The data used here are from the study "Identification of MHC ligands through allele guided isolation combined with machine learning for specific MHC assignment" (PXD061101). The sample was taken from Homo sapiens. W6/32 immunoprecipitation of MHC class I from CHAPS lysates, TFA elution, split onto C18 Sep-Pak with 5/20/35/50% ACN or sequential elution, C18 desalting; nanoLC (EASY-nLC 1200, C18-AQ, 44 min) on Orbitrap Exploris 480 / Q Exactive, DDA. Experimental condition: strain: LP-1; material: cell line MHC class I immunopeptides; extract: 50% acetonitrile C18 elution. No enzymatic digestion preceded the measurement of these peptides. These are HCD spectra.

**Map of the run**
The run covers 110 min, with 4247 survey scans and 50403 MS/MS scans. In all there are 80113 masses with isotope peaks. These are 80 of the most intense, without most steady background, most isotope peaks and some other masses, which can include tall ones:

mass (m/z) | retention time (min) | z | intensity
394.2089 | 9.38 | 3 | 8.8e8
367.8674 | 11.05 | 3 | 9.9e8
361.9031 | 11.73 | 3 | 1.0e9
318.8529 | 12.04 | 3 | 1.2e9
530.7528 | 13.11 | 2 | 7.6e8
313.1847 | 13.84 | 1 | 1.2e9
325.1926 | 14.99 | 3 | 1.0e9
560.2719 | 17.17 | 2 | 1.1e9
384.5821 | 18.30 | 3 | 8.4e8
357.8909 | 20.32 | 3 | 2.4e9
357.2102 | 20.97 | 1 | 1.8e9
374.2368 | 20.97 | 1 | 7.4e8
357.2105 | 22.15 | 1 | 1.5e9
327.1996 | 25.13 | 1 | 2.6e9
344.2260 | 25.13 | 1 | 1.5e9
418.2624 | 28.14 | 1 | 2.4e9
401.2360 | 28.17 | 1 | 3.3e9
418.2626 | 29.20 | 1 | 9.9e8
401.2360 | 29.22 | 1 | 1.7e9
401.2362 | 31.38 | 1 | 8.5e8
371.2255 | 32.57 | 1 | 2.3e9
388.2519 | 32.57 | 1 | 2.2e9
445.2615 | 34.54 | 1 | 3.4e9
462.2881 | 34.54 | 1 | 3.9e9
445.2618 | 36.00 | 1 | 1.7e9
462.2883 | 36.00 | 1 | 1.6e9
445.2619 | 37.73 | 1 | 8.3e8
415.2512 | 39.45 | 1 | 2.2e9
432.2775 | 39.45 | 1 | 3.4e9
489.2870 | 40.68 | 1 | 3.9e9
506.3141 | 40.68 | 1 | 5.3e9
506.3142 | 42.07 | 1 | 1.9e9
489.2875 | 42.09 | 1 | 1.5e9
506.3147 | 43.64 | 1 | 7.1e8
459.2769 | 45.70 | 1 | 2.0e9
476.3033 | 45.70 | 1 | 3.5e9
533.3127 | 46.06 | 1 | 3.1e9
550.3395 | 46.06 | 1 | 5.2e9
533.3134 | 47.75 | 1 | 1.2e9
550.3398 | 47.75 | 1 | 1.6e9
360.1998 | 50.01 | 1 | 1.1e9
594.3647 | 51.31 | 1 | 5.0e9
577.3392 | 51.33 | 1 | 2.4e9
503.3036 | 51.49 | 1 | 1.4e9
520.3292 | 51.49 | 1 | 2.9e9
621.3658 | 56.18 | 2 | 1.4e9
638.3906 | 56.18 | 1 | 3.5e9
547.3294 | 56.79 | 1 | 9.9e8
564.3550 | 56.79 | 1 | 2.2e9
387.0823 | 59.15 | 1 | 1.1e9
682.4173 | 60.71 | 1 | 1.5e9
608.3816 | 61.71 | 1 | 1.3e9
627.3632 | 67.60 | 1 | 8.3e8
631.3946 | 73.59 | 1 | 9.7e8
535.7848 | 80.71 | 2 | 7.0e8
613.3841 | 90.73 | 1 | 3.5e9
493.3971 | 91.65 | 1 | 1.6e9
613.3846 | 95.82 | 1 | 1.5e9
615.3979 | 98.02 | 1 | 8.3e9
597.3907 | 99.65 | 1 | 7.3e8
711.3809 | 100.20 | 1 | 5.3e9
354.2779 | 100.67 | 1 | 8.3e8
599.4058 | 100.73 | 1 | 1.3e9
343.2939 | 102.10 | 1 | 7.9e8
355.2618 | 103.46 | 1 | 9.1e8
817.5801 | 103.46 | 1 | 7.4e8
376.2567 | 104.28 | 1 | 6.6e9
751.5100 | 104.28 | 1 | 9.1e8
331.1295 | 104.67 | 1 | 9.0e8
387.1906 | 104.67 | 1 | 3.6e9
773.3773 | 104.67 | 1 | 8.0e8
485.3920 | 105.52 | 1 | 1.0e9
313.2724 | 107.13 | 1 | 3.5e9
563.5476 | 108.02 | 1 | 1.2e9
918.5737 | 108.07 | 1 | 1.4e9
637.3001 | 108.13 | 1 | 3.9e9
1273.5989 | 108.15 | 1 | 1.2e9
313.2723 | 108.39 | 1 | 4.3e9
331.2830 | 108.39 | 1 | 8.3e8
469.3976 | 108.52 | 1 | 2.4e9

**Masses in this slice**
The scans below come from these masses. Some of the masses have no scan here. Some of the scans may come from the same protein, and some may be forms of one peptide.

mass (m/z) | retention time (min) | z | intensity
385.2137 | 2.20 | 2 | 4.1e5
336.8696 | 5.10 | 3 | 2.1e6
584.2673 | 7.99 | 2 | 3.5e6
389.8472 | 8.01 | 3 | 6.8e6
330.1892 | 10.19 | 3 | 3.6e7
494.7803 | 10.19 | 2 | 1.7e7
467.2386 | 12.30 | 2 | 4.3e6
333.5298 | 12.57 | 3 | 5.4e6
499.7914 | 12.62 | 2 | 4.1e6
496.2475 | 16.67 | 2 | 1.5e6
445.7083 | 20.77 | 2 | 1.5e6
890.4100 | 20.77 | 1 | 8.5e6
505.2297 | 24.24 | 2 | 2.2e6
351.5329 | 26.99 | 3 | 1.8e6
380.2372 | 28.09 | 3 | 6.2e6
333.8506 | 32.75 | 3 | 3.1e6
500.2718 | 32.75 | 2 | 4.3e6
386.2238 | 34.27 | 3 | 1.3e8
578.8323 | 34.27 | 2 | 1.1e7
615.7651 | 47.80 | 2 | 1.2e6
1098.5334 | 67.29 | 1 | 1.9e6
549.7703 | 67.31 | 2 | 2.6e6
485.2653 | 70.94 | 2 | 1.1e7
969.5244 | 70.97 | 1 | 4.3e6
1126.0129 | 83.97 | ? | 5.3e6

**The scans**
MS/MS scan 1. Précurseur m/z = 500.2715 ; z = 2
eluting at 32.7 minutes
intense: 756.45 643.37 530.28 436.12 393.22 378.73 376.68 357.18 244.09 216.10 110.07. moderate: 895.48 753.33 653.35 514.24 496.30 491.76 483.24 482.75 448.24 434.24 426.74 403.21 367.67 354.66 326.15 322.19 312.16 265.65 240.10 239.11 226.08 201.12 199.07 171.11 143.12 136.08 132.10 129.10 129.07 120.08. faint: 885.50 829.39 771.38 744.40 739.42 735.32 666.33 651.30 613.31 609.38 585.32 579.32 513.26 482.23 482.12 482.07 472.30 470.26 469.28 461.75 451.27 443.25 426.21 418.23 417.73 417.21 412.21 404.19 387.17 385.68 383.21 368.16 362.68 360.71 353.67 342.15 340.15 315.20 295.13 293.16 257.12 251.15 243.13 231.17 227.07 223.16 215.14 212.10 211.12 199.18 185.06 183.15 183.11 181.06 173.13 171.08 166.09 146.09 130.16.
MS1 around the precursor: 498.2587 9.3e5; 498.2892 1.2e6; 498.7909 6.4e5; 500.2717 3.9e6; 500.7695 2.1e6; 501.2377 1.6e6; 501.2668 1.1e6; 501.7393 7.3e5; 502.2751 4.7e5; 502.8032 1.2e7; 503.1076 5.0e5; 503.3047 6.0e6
Labelled peaks:
  643.37 y5
  244.09 b2
  530.28 y4
  756.45 y6
  216.10 a2
  357.18 b3
  393.22 y3
  378.73 y6++
  110.07 imm H
  265.65 y4++
  491.76 prec-NH3++
  322.19 y2
  120.08 imm F
  226.08 b2-H2O
  434.24 y7-H2O++
  443.25 y7++
  166.09 y1
  885.50 y7
  513.26 y4-NH3
  340.15 b3-NH3
  251.15 int. IH
  227.07 b2-NH3
  215.14 int. EI-CO
  739.42 y6-NH3
  243.13 int. EI
  417.73 b7++
  223.16 int. IH-CO
  470.26 b4
Rank 1: NEIIHARF
Certainty: 99%
Other possibilities: none in contention

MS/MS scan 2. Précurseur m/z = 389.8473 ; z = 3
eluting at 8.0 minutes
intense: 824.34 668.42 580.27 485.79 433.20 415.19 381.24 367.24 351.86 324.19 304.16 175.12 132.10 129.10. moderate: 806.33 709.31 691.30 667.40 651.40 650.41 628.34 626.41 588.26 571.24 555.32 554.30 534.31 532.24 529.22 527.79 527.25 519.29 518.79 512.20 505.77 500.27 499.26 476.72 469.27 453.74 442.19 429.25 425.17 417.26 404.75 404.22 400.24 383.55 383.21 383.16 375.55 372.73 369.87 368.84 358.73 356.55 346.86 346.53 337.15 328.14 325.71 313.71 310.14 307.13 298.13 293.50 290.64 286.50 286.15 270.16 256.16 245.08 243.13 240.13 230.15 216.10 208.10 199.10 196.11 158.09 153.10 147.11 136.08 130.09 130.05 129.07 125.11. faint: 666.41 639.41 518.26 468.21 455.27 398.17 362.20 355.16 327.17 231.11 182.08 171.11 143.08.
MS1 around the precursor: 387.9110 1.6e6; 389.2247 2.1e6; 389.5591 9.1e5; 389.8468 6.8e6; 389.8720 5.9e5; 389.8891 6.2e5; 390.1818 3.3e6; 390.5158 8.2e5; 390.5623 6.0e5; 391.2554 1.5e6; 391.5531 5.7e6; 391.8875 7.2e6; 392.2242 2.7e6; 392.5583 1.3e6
Labelled peaks:
  433.20 y3
  304.16 y2
  415.19 y3-H2O
  175.12 y1
  824.34 y6
  580.27 y4
  709.31 y5
  588.26 b5
  476.72 y7++
  286.15 y2-H2O
  442.19 b4-NH3
  158.09 y1-NH3
  691.30 y5-H2O
  208.10 y3-H2O++
  527.25 y8++
  290.64 y4++
  571.24 b5-NH3
  216.10 b2
  806.33 y6-H2O
  468.21 y7-NH3++
  355.16 y5++
  327.17 b3-NH3
Rank 1: NTKDEFEER
Certainty: 99%
Other possibilities: none in contention
Probably co-isolated: RLFHLHSQK/3 at m/z 389.22, with y1 147.11, y3 362.20, b3 417.26, y4 499.26, b5 667.40

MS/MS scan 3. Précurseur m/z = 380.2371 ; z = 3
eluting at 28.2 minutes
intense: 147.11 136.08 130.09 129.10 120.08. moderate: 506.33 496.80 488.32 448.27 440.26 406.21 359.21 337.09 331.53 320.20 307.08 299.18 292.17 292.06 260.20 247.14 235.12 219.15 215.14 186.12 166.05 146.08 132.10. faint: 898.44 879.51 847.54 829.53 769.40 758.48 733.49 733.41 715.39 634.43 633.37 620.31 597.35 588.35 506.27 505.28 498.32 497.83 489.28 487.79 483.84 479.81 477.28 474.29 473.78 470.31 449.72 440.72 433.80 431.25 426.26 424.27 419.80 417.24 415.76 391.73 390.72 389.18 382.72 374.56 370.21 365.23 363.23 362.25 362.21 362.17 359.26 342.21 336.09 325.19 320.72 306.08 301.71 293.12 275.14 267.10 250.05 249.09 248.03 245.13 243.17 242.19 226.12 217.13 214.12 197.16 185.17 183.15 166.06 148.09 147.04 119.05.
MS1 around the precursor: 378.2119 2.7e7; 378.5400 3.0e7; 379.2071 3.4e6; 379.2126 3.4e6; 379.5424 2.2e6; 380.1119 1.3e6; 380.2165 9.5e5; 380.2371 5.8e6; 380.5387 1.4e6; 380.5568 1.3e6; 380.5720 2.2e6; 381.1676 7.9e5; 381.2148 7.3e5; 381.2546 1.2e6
Labelled peaks:
  129.10 y1-H2O
  120.08 imm F
  136.08 imm Y
  147.11 y1
  130.09 y1-NH3
  260.20 y2
  496.80 b8++
  506.33 y4
  488.32 y8++
  247.14 int. FV
  440.26 b7++
  219.15 int. FV-CO
  186.12 int. NV-CO
  292.17 b2
  406.21 b3
  242.19 y2-H2O
  359.26 y3
  470.31 int. KNVK
  634.43 y5
  424.27 y7++
  505.28 b4
  847.54 y7
  342.21 int. KNV
  479.81 y8-NH3++
  214.12 int. NV
  374.56 prec-NH3+++
  733.49 y6
  390.72 b6++
  389.18 b3-NH3
  489.28 int. NVKF
  879.51 b7
  275.14 b2-NH3
  633.37 b5
  243.17 y2-NH3
  477.28 a4
  415.76 y7-NH3++
Rank 1: YKNVKFVLK
Certainty: 99%
Other possibilities: none in contention

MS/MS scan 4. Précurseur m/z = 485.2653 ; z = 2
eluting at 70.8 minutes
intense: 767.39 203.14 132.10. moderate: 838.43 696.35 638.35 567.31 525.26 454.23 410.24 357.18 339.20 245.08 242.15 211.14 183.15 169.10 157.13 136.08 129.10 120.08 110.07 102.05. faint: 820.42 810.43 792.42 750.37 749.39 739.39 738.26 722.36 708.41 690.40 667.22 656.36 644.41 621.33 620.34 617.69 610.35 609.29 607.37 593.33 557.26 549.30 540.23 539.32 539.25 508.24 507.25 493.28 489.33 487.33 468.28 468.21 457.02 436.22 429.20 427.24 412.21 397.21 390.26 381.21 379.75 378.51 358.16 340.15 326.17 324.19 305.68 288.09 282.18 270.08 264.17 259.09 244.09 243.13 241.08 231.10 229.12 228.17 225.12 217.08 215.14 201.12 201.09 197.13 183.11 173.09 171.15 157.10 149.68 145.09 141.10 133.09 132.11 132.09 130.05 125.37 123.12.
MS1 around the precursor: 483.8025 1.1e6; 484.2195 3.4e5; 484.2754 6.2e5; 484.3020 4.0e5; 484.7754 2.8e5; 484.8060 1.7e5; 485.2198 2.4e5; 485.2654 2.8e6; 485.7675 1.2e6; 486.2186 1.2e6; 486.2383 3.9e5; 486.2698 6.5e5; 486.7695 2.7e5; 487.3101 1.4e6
Labelled peaks:
  132.10 y1
  203.14 y2
  767.39 b7
  525.26 b5
  454.23 int. PIQD
  638.35 b6
  102.05 imm E
  339.20 int. PIQ
  169.10 b2
  838.43 b8
  410.24 b4
  357.18 int. IQD
  183.15 int. PI-CO
  567.31 int. PIQDL
  696.35 int. PIQDLE
  242.15 int. IQ
  211.14 int. PI
  610.35 a6
  243.13 int. LE
  739.39 a7
  507.25 b5-H2O
  201.12 int. DL-CO
  358.16 int. DLE
  141.10 a2
  750.37 b7-NH3
  429.20 int. DLEA
  229.12 int. DL
  244.09 int. QD
  340.15 int. DLE-H2O
  810.43 a8
  820.42 b8-H2O
  264.17 b3-H2O
  282.18 b3
  508.24 b5-NH3
  201.09 int. EA
  749.39 b7-H2O
  173.09 int. EA-CO
  225.12 int. LE-H2O
  215.14 int. LE-CO
  620.34 b6-H2O
Rank 1: APIQDLEAL
Certainty: 95%
Other possibilities: none in contention

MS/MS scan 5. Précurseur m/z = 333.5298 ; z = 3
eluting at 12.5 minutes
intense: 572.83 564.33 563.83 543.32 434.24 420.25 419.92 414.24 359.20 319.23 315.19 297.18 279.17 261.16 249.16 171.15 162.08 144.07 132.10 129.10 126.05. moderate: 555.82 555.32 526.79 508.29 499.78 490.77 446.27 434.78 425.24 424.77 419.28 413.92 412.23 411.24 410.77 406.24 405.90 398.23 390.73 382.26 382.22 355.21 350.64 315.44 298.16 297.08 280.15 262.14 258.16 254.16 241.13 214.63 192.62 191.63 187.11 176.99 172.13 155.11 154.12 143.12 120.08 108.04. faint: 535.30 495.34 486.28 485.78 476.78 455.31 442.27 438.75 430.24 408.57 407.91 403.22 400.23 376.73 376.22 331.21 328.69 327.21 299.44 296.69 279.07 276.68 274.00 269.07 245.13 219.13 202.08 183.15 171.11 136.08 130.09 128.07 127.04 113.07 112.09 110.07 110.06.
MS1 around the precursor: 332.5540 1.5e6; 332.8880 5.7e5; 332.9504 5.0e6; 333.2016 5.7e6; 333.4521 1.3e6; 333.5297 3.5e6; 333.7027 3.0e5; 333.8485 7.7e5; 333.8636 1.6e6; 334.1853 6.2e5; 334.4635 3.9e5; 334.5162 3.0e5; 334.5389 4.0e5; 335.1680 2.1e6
Labelled peaks:
  434.24 b8++
  132.10 y1
  543.32 y5
  359.20 b3
  355.21 b6++
  214.63 y4-H2O++
  425.24 b8-H2O++
  258.16 b2
  390.73 b7++
  446.27 y4
  241.13 b2-NH3
  535.30 b5-H2O
  112.09 imm R-NH3
  331.21 a3
  219.13 y2
Rank 1: TRTPPRASL
Certainty: 99%
Other possibilities: none in contention

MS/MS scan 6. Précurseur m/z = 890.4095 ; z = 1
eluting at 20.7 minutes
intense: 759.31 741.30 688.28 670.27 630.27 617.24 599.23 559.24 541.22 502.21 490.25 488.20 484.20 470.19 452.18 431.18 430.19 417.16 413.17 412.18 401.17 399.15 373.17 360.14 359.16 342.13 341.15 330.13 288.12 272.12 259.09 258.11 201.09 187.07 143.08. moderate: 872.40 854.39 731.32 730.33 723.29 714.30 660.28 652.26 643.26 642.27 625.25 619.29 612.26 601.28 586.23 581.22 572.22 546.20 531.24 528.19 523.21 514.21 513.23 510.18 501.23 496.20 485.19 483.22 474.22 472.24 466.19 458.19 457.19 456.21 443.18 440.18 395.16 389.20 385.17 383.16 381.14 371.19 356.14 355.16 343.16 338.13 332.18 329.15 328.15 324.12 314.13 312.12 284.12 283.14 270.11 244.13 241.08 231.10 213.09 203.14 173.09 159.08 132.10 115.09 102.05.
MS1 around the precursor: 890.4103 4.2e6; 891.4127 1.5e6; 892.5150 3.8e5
Labelled peaks:
  688.28 b7
  670.27 b7-H2O
  359.16 int. TGEA
  288.12 int. ETG
  759.31 b8
  559.24 b6
  541.22 b6-H2O
  272.12 b3
  401.17 b4
  502.21 b5
  741.30 b8-H2O
  490.25 y5
  143.08 b2
  258.11 int. GEA
  484.20 b5-H2O
  360.14 int. EET
  330.13 int. AEE
  342.13 int. EET-H2O
  417.16 int. EETG
  373.17 a4
  431.18 int. AEET
  203.14 y2
  660.28 a7
  872.40 prec-H2O
  472.24 y5-H2O
  474.22 a5
  102.05 imm E
  383.16 b4-H2O
  115.09 a2
  619.29 y6
  731.32 a8
  531.24 a6
  270.11 int. ETG-H2O
  312.12 int. AEE-H2O
  244.13 a3
  132.10 y1
  601.28 y6-H2O
  371.19 y4-H2O
  389.20 y4
  730.33 y7-H2O
  332.18 y3
Rank 1: AAEETGEAL
Certainty: 99%
Other possibilities: none in contention

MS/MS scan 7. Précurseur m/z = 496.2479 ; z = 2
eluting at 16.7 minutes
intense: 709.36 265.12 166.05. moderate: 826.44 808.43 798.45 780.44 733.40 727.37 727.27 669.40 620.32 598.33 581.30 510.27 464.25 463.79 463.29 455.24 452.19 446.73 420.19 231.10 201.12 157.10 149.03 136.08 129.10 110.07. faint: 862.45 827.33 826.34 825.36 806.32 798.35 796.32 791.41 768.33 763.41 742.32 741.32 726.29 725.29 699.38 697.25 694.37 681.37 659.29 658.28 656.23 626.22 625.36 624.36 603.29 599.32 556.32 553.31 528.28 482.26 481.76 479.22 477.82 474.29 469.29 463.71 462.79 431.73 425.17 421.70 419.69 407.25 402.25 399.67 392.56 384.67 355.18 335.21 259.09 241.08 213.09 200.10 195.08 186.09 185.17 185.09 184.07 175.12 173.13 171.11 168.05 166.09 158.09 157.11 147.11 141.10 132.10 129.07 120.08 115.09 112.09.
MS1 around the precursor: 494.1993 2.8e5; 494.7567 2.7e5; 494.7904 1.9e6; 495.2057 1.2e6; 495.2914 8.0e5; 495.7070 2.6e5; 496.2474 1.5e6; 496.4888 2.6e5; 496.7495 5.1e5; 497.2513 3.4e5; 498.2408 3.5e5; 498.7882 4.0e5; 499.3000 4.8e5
Labelled peaks:
  166.05 y1
  709.36 b6-H2O
  265.12 y2
  727.37 b6
  798.45 a7
  808.43 b7-H2O
  826.44 b7
  733.40 y6
  201.12 y2-CH4SO
  231.10 a2
  510.27 b4-H2O
  464.25 prec-CH4SO++
  581.30 b5-H2O
  620.32 y5
  669.40 y6-CH4SO
  699.38 a6
  259.09 b2
  241.08 b2-H2O
  355.18 b6-H2O++
  528.28 b4
  599.32 b5
  200.10 int. AQ
  603.29 y5-NH3
  469.29 int. LRAQ
  862.45 y7
  112.09 imm R-NH3
  556.32 y5-CH4SO
Rank 1: EELRAQVM(ox)
Certainty: 99%
Other possibilities: none in contention

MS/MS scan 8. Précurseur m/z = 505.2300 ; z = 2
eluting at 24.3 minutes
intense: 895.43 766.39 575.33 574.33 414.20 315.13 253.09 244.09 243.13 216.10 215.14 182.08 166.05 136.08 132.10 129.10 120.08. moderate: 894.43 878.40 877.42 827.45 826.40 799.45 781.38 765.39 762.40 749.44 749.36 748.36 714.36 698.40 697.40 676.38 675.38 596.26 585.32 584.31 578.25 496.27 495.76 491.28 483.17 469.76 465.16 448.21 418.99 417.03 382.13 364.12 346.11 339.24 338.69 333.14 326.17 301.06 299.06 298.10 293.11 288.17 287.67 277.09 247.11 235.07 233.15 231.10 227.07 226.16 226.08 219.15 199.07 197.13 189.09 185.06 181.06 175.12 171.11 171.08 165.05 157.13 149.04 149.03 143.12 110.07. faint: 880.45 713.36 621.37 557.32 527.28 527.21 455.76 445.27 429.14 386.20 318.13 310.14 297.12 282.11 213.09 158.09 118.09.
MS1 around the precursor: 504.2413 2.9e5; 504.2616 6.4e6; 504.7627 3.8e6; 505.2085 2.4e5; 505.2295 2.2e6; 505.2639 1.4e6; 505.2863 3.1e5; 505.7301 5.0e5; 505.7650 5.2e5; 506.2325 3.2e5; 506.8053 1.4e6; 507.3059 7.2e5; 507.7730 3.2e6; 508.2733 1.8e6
Labelled peaks:
  166.05 y1
  253.09 y2
  244.09 b2
  315.13 b3
  216.10 a2
  414.20 b4
  364.12 y3-H2O
  189.09 y2-CH4SO
  226.08 b2-H2O
  235.07 y2-H2O
  483.17 y4
  465.16 y4-H2O
  578.25 y5-H2O
  382.13 y3
  298.10 b3-NH3
  596.26 y5
  826.40 b8-H2O
  227.07 b2-NH3
  527.28 b5
  318.13 y3-CH4SO
  297.12 b3-H2O
  386.20 a4
Rank 1: NEAVLTESM(ox)
Certainty: 99%
Other possibilities: none in contention

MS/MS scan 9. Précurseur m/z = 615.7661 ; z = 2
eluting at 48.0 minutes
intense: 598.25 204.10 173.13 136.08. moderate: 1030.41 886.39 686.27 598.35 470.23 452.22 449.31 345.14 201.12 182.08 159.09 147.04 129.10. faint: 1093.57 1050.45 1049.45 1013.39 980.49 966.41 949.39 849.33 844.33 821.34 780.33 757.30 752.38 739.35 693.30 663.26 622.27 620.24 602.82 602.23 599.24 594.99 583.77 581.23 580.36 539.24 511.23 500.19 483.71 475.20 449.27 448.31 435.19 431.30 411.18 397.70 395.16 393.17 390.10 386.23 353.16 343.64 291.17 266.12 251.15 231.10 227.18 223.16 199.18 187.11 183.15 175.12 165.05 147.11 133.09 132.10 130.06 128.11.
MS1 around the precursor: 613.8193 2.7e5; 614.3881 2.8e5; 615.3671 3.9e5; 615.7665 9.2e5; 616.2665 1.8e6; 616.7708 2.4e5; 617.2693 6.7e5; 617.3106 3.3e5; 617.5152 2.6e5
Labelled peaks:
  173.13 a2
  136.08 imm Y
  159.09 imm W
  201.12 b2
  182.08 y1
  1030.41 y7
  886.39 b7
  345.14 y2
  411.18 int. WSH
  966.41 y7-CH4SO
  539.24 int. WSHQ
  739.35 b6
  844.33 y6
  757.30 y5
  780.33 y6-CH4SO
  500.19 int. SHQM(ox)
  353.16 int. SHQ
  693.30 y5-CH4SO
  602.23 y4-H2O
  583.77 prec-CH4SO++
  620.24 y4
  393.17 int. WSH-H2O
  1049.45 b8
Rank 1: SIWSHQM(ox)YY
Certainty: 99%
Other possibilities: none in contention

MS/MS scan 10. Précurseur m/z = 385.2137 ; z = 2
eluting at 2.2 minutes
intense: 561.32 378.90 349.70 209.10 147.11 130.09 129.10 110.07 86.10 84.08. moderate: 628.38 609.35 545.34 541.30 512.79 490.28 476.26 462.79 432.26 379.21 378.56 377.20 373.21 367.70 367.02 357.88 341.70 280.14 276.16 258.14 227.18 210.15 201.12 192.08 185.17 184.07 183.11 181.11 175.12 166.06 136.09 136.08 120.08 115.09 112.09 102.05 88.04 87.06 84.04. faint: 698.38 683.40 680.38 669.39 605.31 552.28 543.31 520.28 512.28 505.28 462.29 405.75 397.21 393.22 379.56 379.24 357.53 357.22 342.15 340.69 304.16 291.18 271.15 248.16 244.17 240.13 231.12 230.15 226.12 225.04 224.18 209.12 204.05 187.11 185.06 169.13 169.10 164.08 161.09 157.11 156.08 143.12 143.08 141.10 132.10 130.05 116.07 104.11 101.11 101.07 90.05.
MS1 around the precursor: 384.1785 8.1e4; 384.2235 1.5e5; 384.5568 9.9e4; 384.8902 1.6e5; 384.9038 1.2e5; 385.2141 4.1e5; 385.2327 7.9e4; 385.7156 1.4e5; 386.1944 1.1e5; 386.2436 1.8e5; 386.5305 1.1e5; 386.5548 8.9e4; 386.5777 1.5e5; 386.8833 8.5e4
Labelled peaks: -
Rank 1: none found

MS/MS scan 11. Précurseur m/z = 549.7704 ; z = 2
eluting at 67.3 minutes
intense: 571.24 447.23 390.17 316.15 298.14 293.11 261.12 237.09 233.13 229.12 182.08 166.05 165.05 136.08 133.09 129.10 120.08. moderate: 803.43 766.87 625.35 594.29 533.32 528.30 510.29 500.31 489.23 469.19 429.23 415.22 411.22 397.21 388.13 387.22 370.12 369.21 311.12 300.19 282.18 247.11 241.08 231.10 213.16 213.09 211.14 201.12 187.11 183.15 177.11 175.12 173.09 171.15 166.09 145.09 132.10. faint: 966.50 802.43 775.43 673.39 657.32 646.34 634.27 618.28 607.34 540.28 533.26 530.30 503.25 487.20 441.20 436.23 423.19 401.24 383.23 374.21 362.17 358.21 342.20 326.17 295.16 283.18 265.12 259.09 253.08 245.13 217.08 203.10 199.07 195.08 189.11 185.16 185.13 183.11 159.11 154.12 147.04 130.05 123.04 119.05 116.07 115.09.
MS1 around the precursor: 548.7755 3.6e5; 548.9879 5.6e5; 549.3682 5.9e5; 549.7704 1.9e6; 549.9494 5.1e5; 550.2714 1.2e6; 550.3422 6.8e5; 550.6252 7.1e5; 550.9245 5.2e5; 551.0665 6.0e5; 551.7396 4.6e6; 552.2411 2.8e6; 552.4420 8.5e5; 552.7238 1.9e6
Labelled peaks:
  136.08 imm Y
  182.08 y1
  293.11 y2-H2O
  390.17 int. PYE
  298.14 b3-H2O
  316.15 b3
  229.12 b2
  571.24 y4
  397.21 b4-H2O
  201.12 a2
  528.30 b5
  429.23 int. ESVL
  415.22 b4
  625.35 b6
  510.29 b5-H2O
  300.19 int. SVL
  500.31 a5
  282.18 int. SVL-H2O
  387.22 a4
  311.12 y2
  503.25 int. LPYE
  607.34 b6-H2O
  374.21 int. LPY
Rank 1: VESVLPYEY
Certainty: 99%
Other possibilities: none in contention

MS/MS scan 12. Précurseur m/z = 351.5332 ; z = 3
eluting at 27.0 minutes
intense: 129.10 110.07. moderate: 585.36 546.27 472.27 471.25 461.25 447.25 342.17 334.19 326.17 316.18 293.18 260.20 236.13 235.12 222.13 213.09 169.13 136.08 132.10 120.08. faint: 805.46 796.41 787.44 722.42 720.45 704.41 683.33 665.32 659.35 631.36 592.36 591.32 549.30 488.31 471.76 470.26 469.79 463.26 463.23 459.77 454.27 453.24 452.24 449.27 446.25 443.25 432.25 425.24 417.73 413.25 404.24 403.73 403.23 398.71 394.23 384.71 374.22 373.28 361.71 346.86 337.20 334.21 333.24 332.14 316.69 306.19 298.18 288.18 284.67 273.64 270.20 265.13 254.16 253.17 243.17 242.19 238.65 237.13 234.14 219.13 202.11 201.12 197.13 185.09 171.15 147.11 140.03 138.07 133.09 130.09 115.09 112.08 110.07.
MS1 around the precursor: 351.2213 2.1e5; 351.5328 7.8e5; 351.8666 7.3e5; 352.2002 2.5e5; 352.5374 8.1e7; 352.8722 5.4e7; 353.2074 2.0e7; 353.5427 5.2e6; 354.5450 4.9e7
Labelled peaks:
  132.10 y1
  461.25 b8++
  120.08 imm F
  253.17 b2-NH3
  374.22 b6++
  452.24 b8-H2O++
  417.73 b7++
  470.26 y8++
  270.20 b2
  549.30 y5
  201.12 y2-H2O
  591.32 b5
  219.13 y2
Rank 1: LRFSSRSSL
Certainty: 90%
Other possibilities: none in contention

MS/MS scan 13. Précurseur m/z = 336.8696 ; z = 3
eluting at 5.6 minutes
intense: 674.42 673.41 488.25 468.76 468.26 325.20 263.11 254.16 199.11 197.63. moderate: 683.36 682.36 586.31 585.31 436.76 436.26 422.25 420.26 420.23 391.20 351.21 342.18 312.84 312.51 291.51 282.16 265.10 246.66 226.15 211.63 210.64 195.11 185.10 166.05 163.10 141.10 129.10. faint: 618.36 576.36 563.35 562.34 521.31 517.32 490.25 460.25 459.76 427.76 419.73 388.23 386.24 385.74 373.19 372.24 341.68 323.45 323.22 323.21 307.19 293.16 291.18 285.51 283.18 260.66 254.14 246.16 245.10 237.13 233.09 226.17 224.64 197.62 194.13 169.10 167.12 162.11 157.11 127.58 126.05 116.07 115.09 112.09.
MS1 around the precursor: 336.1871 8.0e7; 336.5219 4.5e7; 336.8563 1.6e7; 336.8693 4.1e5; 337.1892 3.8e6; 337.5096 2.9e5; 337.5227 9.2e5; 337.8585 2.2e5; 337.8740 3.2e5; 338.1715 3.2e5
Labelled peaks: -
Rank 1: not identified
Seems to contain ions of: APRPPPKPM(ox)/3 at m/z 336.19, with y1 166.05, b2 169.10, y2 263.11, b3 325.20, y3 391.20, b4 422.25, y4 488.25, y5 585.31, y6 682.36

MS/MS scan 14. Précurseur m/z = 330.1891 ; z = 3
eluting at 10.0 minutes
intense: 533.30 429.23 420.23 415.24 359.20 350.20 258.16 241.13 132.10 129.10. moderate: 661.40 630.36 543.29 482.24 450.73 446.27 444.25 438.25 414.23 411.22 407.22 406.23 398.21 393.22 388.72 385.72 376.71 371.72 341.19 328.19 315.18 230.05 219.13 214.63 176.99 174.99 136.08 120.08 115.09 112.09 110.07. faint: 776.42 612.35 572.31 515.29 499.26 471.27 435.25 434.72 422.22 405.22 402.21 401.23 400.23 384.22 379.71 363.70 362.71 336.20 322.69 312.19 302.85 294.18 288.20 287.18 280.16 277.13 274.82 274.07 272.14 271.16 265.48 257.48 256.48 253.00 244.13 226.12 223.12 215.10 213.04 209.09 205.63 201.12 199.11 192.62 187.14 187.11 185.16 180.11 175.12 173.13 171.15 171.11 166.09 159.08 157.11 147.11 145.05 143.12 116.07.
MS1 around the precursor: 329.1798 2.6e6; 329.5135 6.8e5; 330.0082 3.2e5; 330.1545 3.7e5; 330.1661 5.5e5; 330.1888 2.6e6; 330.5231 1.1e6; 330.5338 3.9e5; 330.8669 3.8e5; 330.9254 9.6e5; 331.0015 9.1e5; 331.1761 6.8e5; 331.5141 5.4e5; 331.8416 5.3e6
Labelled peaks:
  429.23 b8++
  533.30 y5
  420.23 b8-H2O++
  132.10 y1
  350.20 b6++
  258.16 b2
  359.20 b3
  241.13 b2-NH3
  446.27 y4
  630.36 y6
  341.19 b3-H2O
  214.63 y4-H2O++
  385.72 b7++
  315.18 int. SRA
  444.25 y8++
  219.13 y2
  376.71 b7-H2O++
  543.29 b5
  112.09 imm R-NH3
  515.29 y5-H2O
  180.11 b3++
  201.12 y2-H2O
  171.11 int. TP-CO
  499.26 int. PSRAS
  435.25 y8-H2O++
  159.08 int. AS
  199.11 int. TP
  612.35 y6-H2O
Rank 1: TRTPSRASL
Certainty: 99%
Other possibilities: none in contention

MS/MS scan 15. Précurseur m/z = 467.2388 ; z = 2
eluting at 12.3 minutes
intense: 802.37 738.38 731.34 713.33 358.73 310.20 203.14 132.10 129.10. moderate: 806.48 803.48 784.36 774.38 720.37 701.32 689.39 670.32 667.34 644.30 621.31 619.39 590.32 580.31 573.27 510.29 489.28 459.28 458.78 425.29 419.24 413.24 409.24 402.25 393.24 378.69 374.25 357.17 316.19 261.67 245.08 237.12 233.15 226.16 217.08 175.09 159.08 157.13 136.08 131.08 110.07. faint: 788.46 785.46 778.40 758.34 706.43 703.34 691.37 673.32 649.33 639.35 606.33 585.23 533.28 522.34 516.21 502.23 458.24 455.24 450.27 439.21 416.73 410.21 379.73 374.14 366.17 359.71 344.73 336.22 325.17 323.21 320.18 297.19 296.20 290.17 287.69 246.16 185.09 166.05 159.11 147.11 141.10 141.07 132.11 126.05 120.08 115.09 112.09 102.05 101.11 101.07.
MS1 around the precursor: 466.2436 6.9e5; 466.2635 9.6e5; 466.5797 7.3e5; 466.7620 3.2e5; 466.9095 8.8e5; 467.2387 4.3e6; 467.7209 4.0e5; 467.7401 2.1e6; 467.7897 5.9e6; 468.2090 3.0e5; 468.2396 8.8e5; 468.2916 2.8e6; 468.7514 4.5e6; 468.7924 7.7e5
Labelled peaks:
  132.10 y1
  802.37 b8
  713.33 b7-H2O
  738.38 b8-CH4SO
  731.34 b7
  203.14 y2
  784.36 b8-H2O
  644.30 b6
  667.34 b7-CH4SO
  357.17 b7-H2O++
  774.38 a8
  226.16 b2
  580.31 b6-CH4SO
  573.27 b5
  502.23 b4
  516.21 int. PM(ox)EAA
  374.14 int. PM(ox)E
  290.17 y3
  101.11 a1
  703.34 a7
  102.05 imm E
  366.17 b7++
Rank 1: KPM(ox)EAASAI
Certainty: 99%
Other possibilities: none in contention
Probably co-isolated: KPKAPPPSL/2 at m/z 467.79, with y3 316.19, y4 413.24, b4 425.29, y5 510.29, b5 522.34, b6 619.39, b8 803.48, y8 806.48

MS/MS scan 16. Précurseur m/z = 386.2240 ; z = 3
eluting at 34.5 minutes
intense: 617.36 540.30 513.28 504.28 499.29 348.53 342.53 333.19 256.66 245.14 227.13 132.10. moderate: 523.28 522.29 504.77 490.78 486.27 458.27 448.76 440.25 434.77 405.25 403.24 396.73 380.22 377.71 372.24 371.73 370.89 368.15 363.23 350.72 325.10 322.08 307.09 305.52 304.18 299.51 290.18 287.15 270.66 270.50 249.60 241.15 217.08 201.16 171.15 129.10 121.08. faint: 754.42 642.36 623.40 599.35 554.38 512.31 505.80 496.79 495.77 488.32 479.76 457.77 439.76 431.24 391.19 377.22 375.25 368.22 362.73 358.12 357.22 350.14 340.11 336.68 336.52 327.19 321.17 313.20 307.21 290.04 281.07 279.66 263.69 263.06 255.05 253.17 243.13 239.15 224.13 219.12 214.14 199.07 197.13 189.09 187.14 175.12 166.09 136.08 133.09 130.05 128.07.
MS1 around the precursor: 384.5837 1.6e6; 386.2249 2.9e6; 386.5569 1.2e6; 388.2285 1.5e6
Labelled peaks:
  513.28 b8++
  617.36 y5
  504.28 y4
  132.10 y1
  540.30 b4
  380.22 prec-H2O+++
  270.66 b4++
  522.29 b4-H2O
  304.18 b2
  287.15 b2-NH3
  405.25 b6++
  440.25 b7-NH3++
  523.28 b4-NH3
  504.77 b8-NH3++
  486.27 y4-H2O
  396.73 b6-NH3++
  377.71 y6++
  448.76 b7++
  403.24 b3
  599.35 y5-H2O
  496.79 y8-NH3++
  512.31 a4
  439.76 b7-H2O++
  243.13 y2-H2O
  375.25 a3
  754.42 y6
  357.22 int. IRS
Rank 1: FRVHIRSEL
Certainty: 99%
Other possibilities: none in contention

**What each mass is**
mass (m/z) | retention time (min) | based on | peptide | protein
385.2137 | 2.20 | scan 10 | unassigned | -
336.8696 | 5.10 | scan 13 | unassigned | -
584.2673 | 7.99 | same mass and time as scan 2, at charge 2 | NTKDEFEER | EIF5B
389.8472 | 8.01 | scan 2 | NTKDEFEER | EIF5B
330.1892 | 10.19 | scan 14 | TRTPSRASL | Uncharacterized protein DKFZp434B061 (Q9UF83)
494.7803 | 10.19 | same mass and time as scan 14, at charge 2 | TRTPSRASL | Uncharacterized protein DKFZp434B061 (Q9UF83)
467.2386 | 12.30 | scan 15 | KPM(ox)EAASAI | GNL3
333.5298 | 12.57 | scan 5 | TRTPPRASL | Uncharacterized protein DKFZp434B061 (Q9UF83)
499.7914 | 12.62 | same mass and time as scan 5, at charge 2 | TRTPPRASL | Uncharacterized protein DKFZp434B061 (Q9UF83)
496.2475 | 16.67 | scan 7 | EELRAQVM(ox) | EIF5B
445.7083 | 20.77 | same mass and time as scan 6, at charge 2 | AAEETGEAL | GNL3
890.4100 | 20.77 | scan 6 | AAEETGEAL | GNL3
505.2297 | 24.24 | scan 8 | NEAVLTESM(ox) | DIAPH1
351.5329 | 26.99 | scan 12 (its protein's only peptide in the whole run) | LRFSSRSSL | FIZ1 (rests on one peptide)
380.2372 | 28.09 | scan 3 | YKNVKFVLK | SSR3
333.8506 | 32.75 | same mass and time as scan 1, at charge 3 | NEIIHARF | ORC3
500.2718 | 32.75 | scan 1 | NEIIHARF | ORC3
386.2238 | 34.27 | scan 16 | FRVHIRSEL | DIAPH1
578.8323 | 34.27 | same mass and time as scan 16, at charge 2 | FRVHIRSEL | DIAPH1
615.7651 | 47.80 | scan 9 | SIWSHQM(ox)YY | TM9SF2
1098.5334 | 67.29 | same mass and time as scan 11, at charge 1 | VESVLPYEY | TM9SF2
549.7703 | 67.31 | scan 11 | VESVLPYEY | TM9SF2
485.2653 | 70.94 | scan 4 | APIQDLEAL | ATXN10
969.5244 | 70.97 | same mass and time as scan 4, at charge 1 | APIQDLEAL | ATXN10
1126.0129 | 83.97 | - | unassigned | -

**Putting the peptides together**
- Scans 2 and 7: 2 peptides of Eukaryotic translation initiation factor 5B (EIF5B, O60841). These scans cover residues 782-790 and 854-861 of its 1220 residues.
- Scans 5 and 14: 2 peptides of Uncharacterized protein DKFZp434B061 (Q9UF83). These scans cover residues 161-169 and 418-426 of its 564 residues.
- Scans 6 and 15: 2 peptides of Guanine nucleotide-binding protein-like 3 (GNL3, Q9BVP2). These scans cover residues 332-340 and 508-516 of its 549 residues.
- Scans 8 and 16: 2 peptides of Protein diaphanous homolog 1 (DIAPH1, O60610). These scans cover residues 330-338 and 882-890 of its 1272 residues.
- Scans 9 and 11: 2 peptides of Transmembrane 9 superfamily member 2 (TM9SF2, Q99805). These scans cover residues 70-78 and 545-553 of its 663 residues.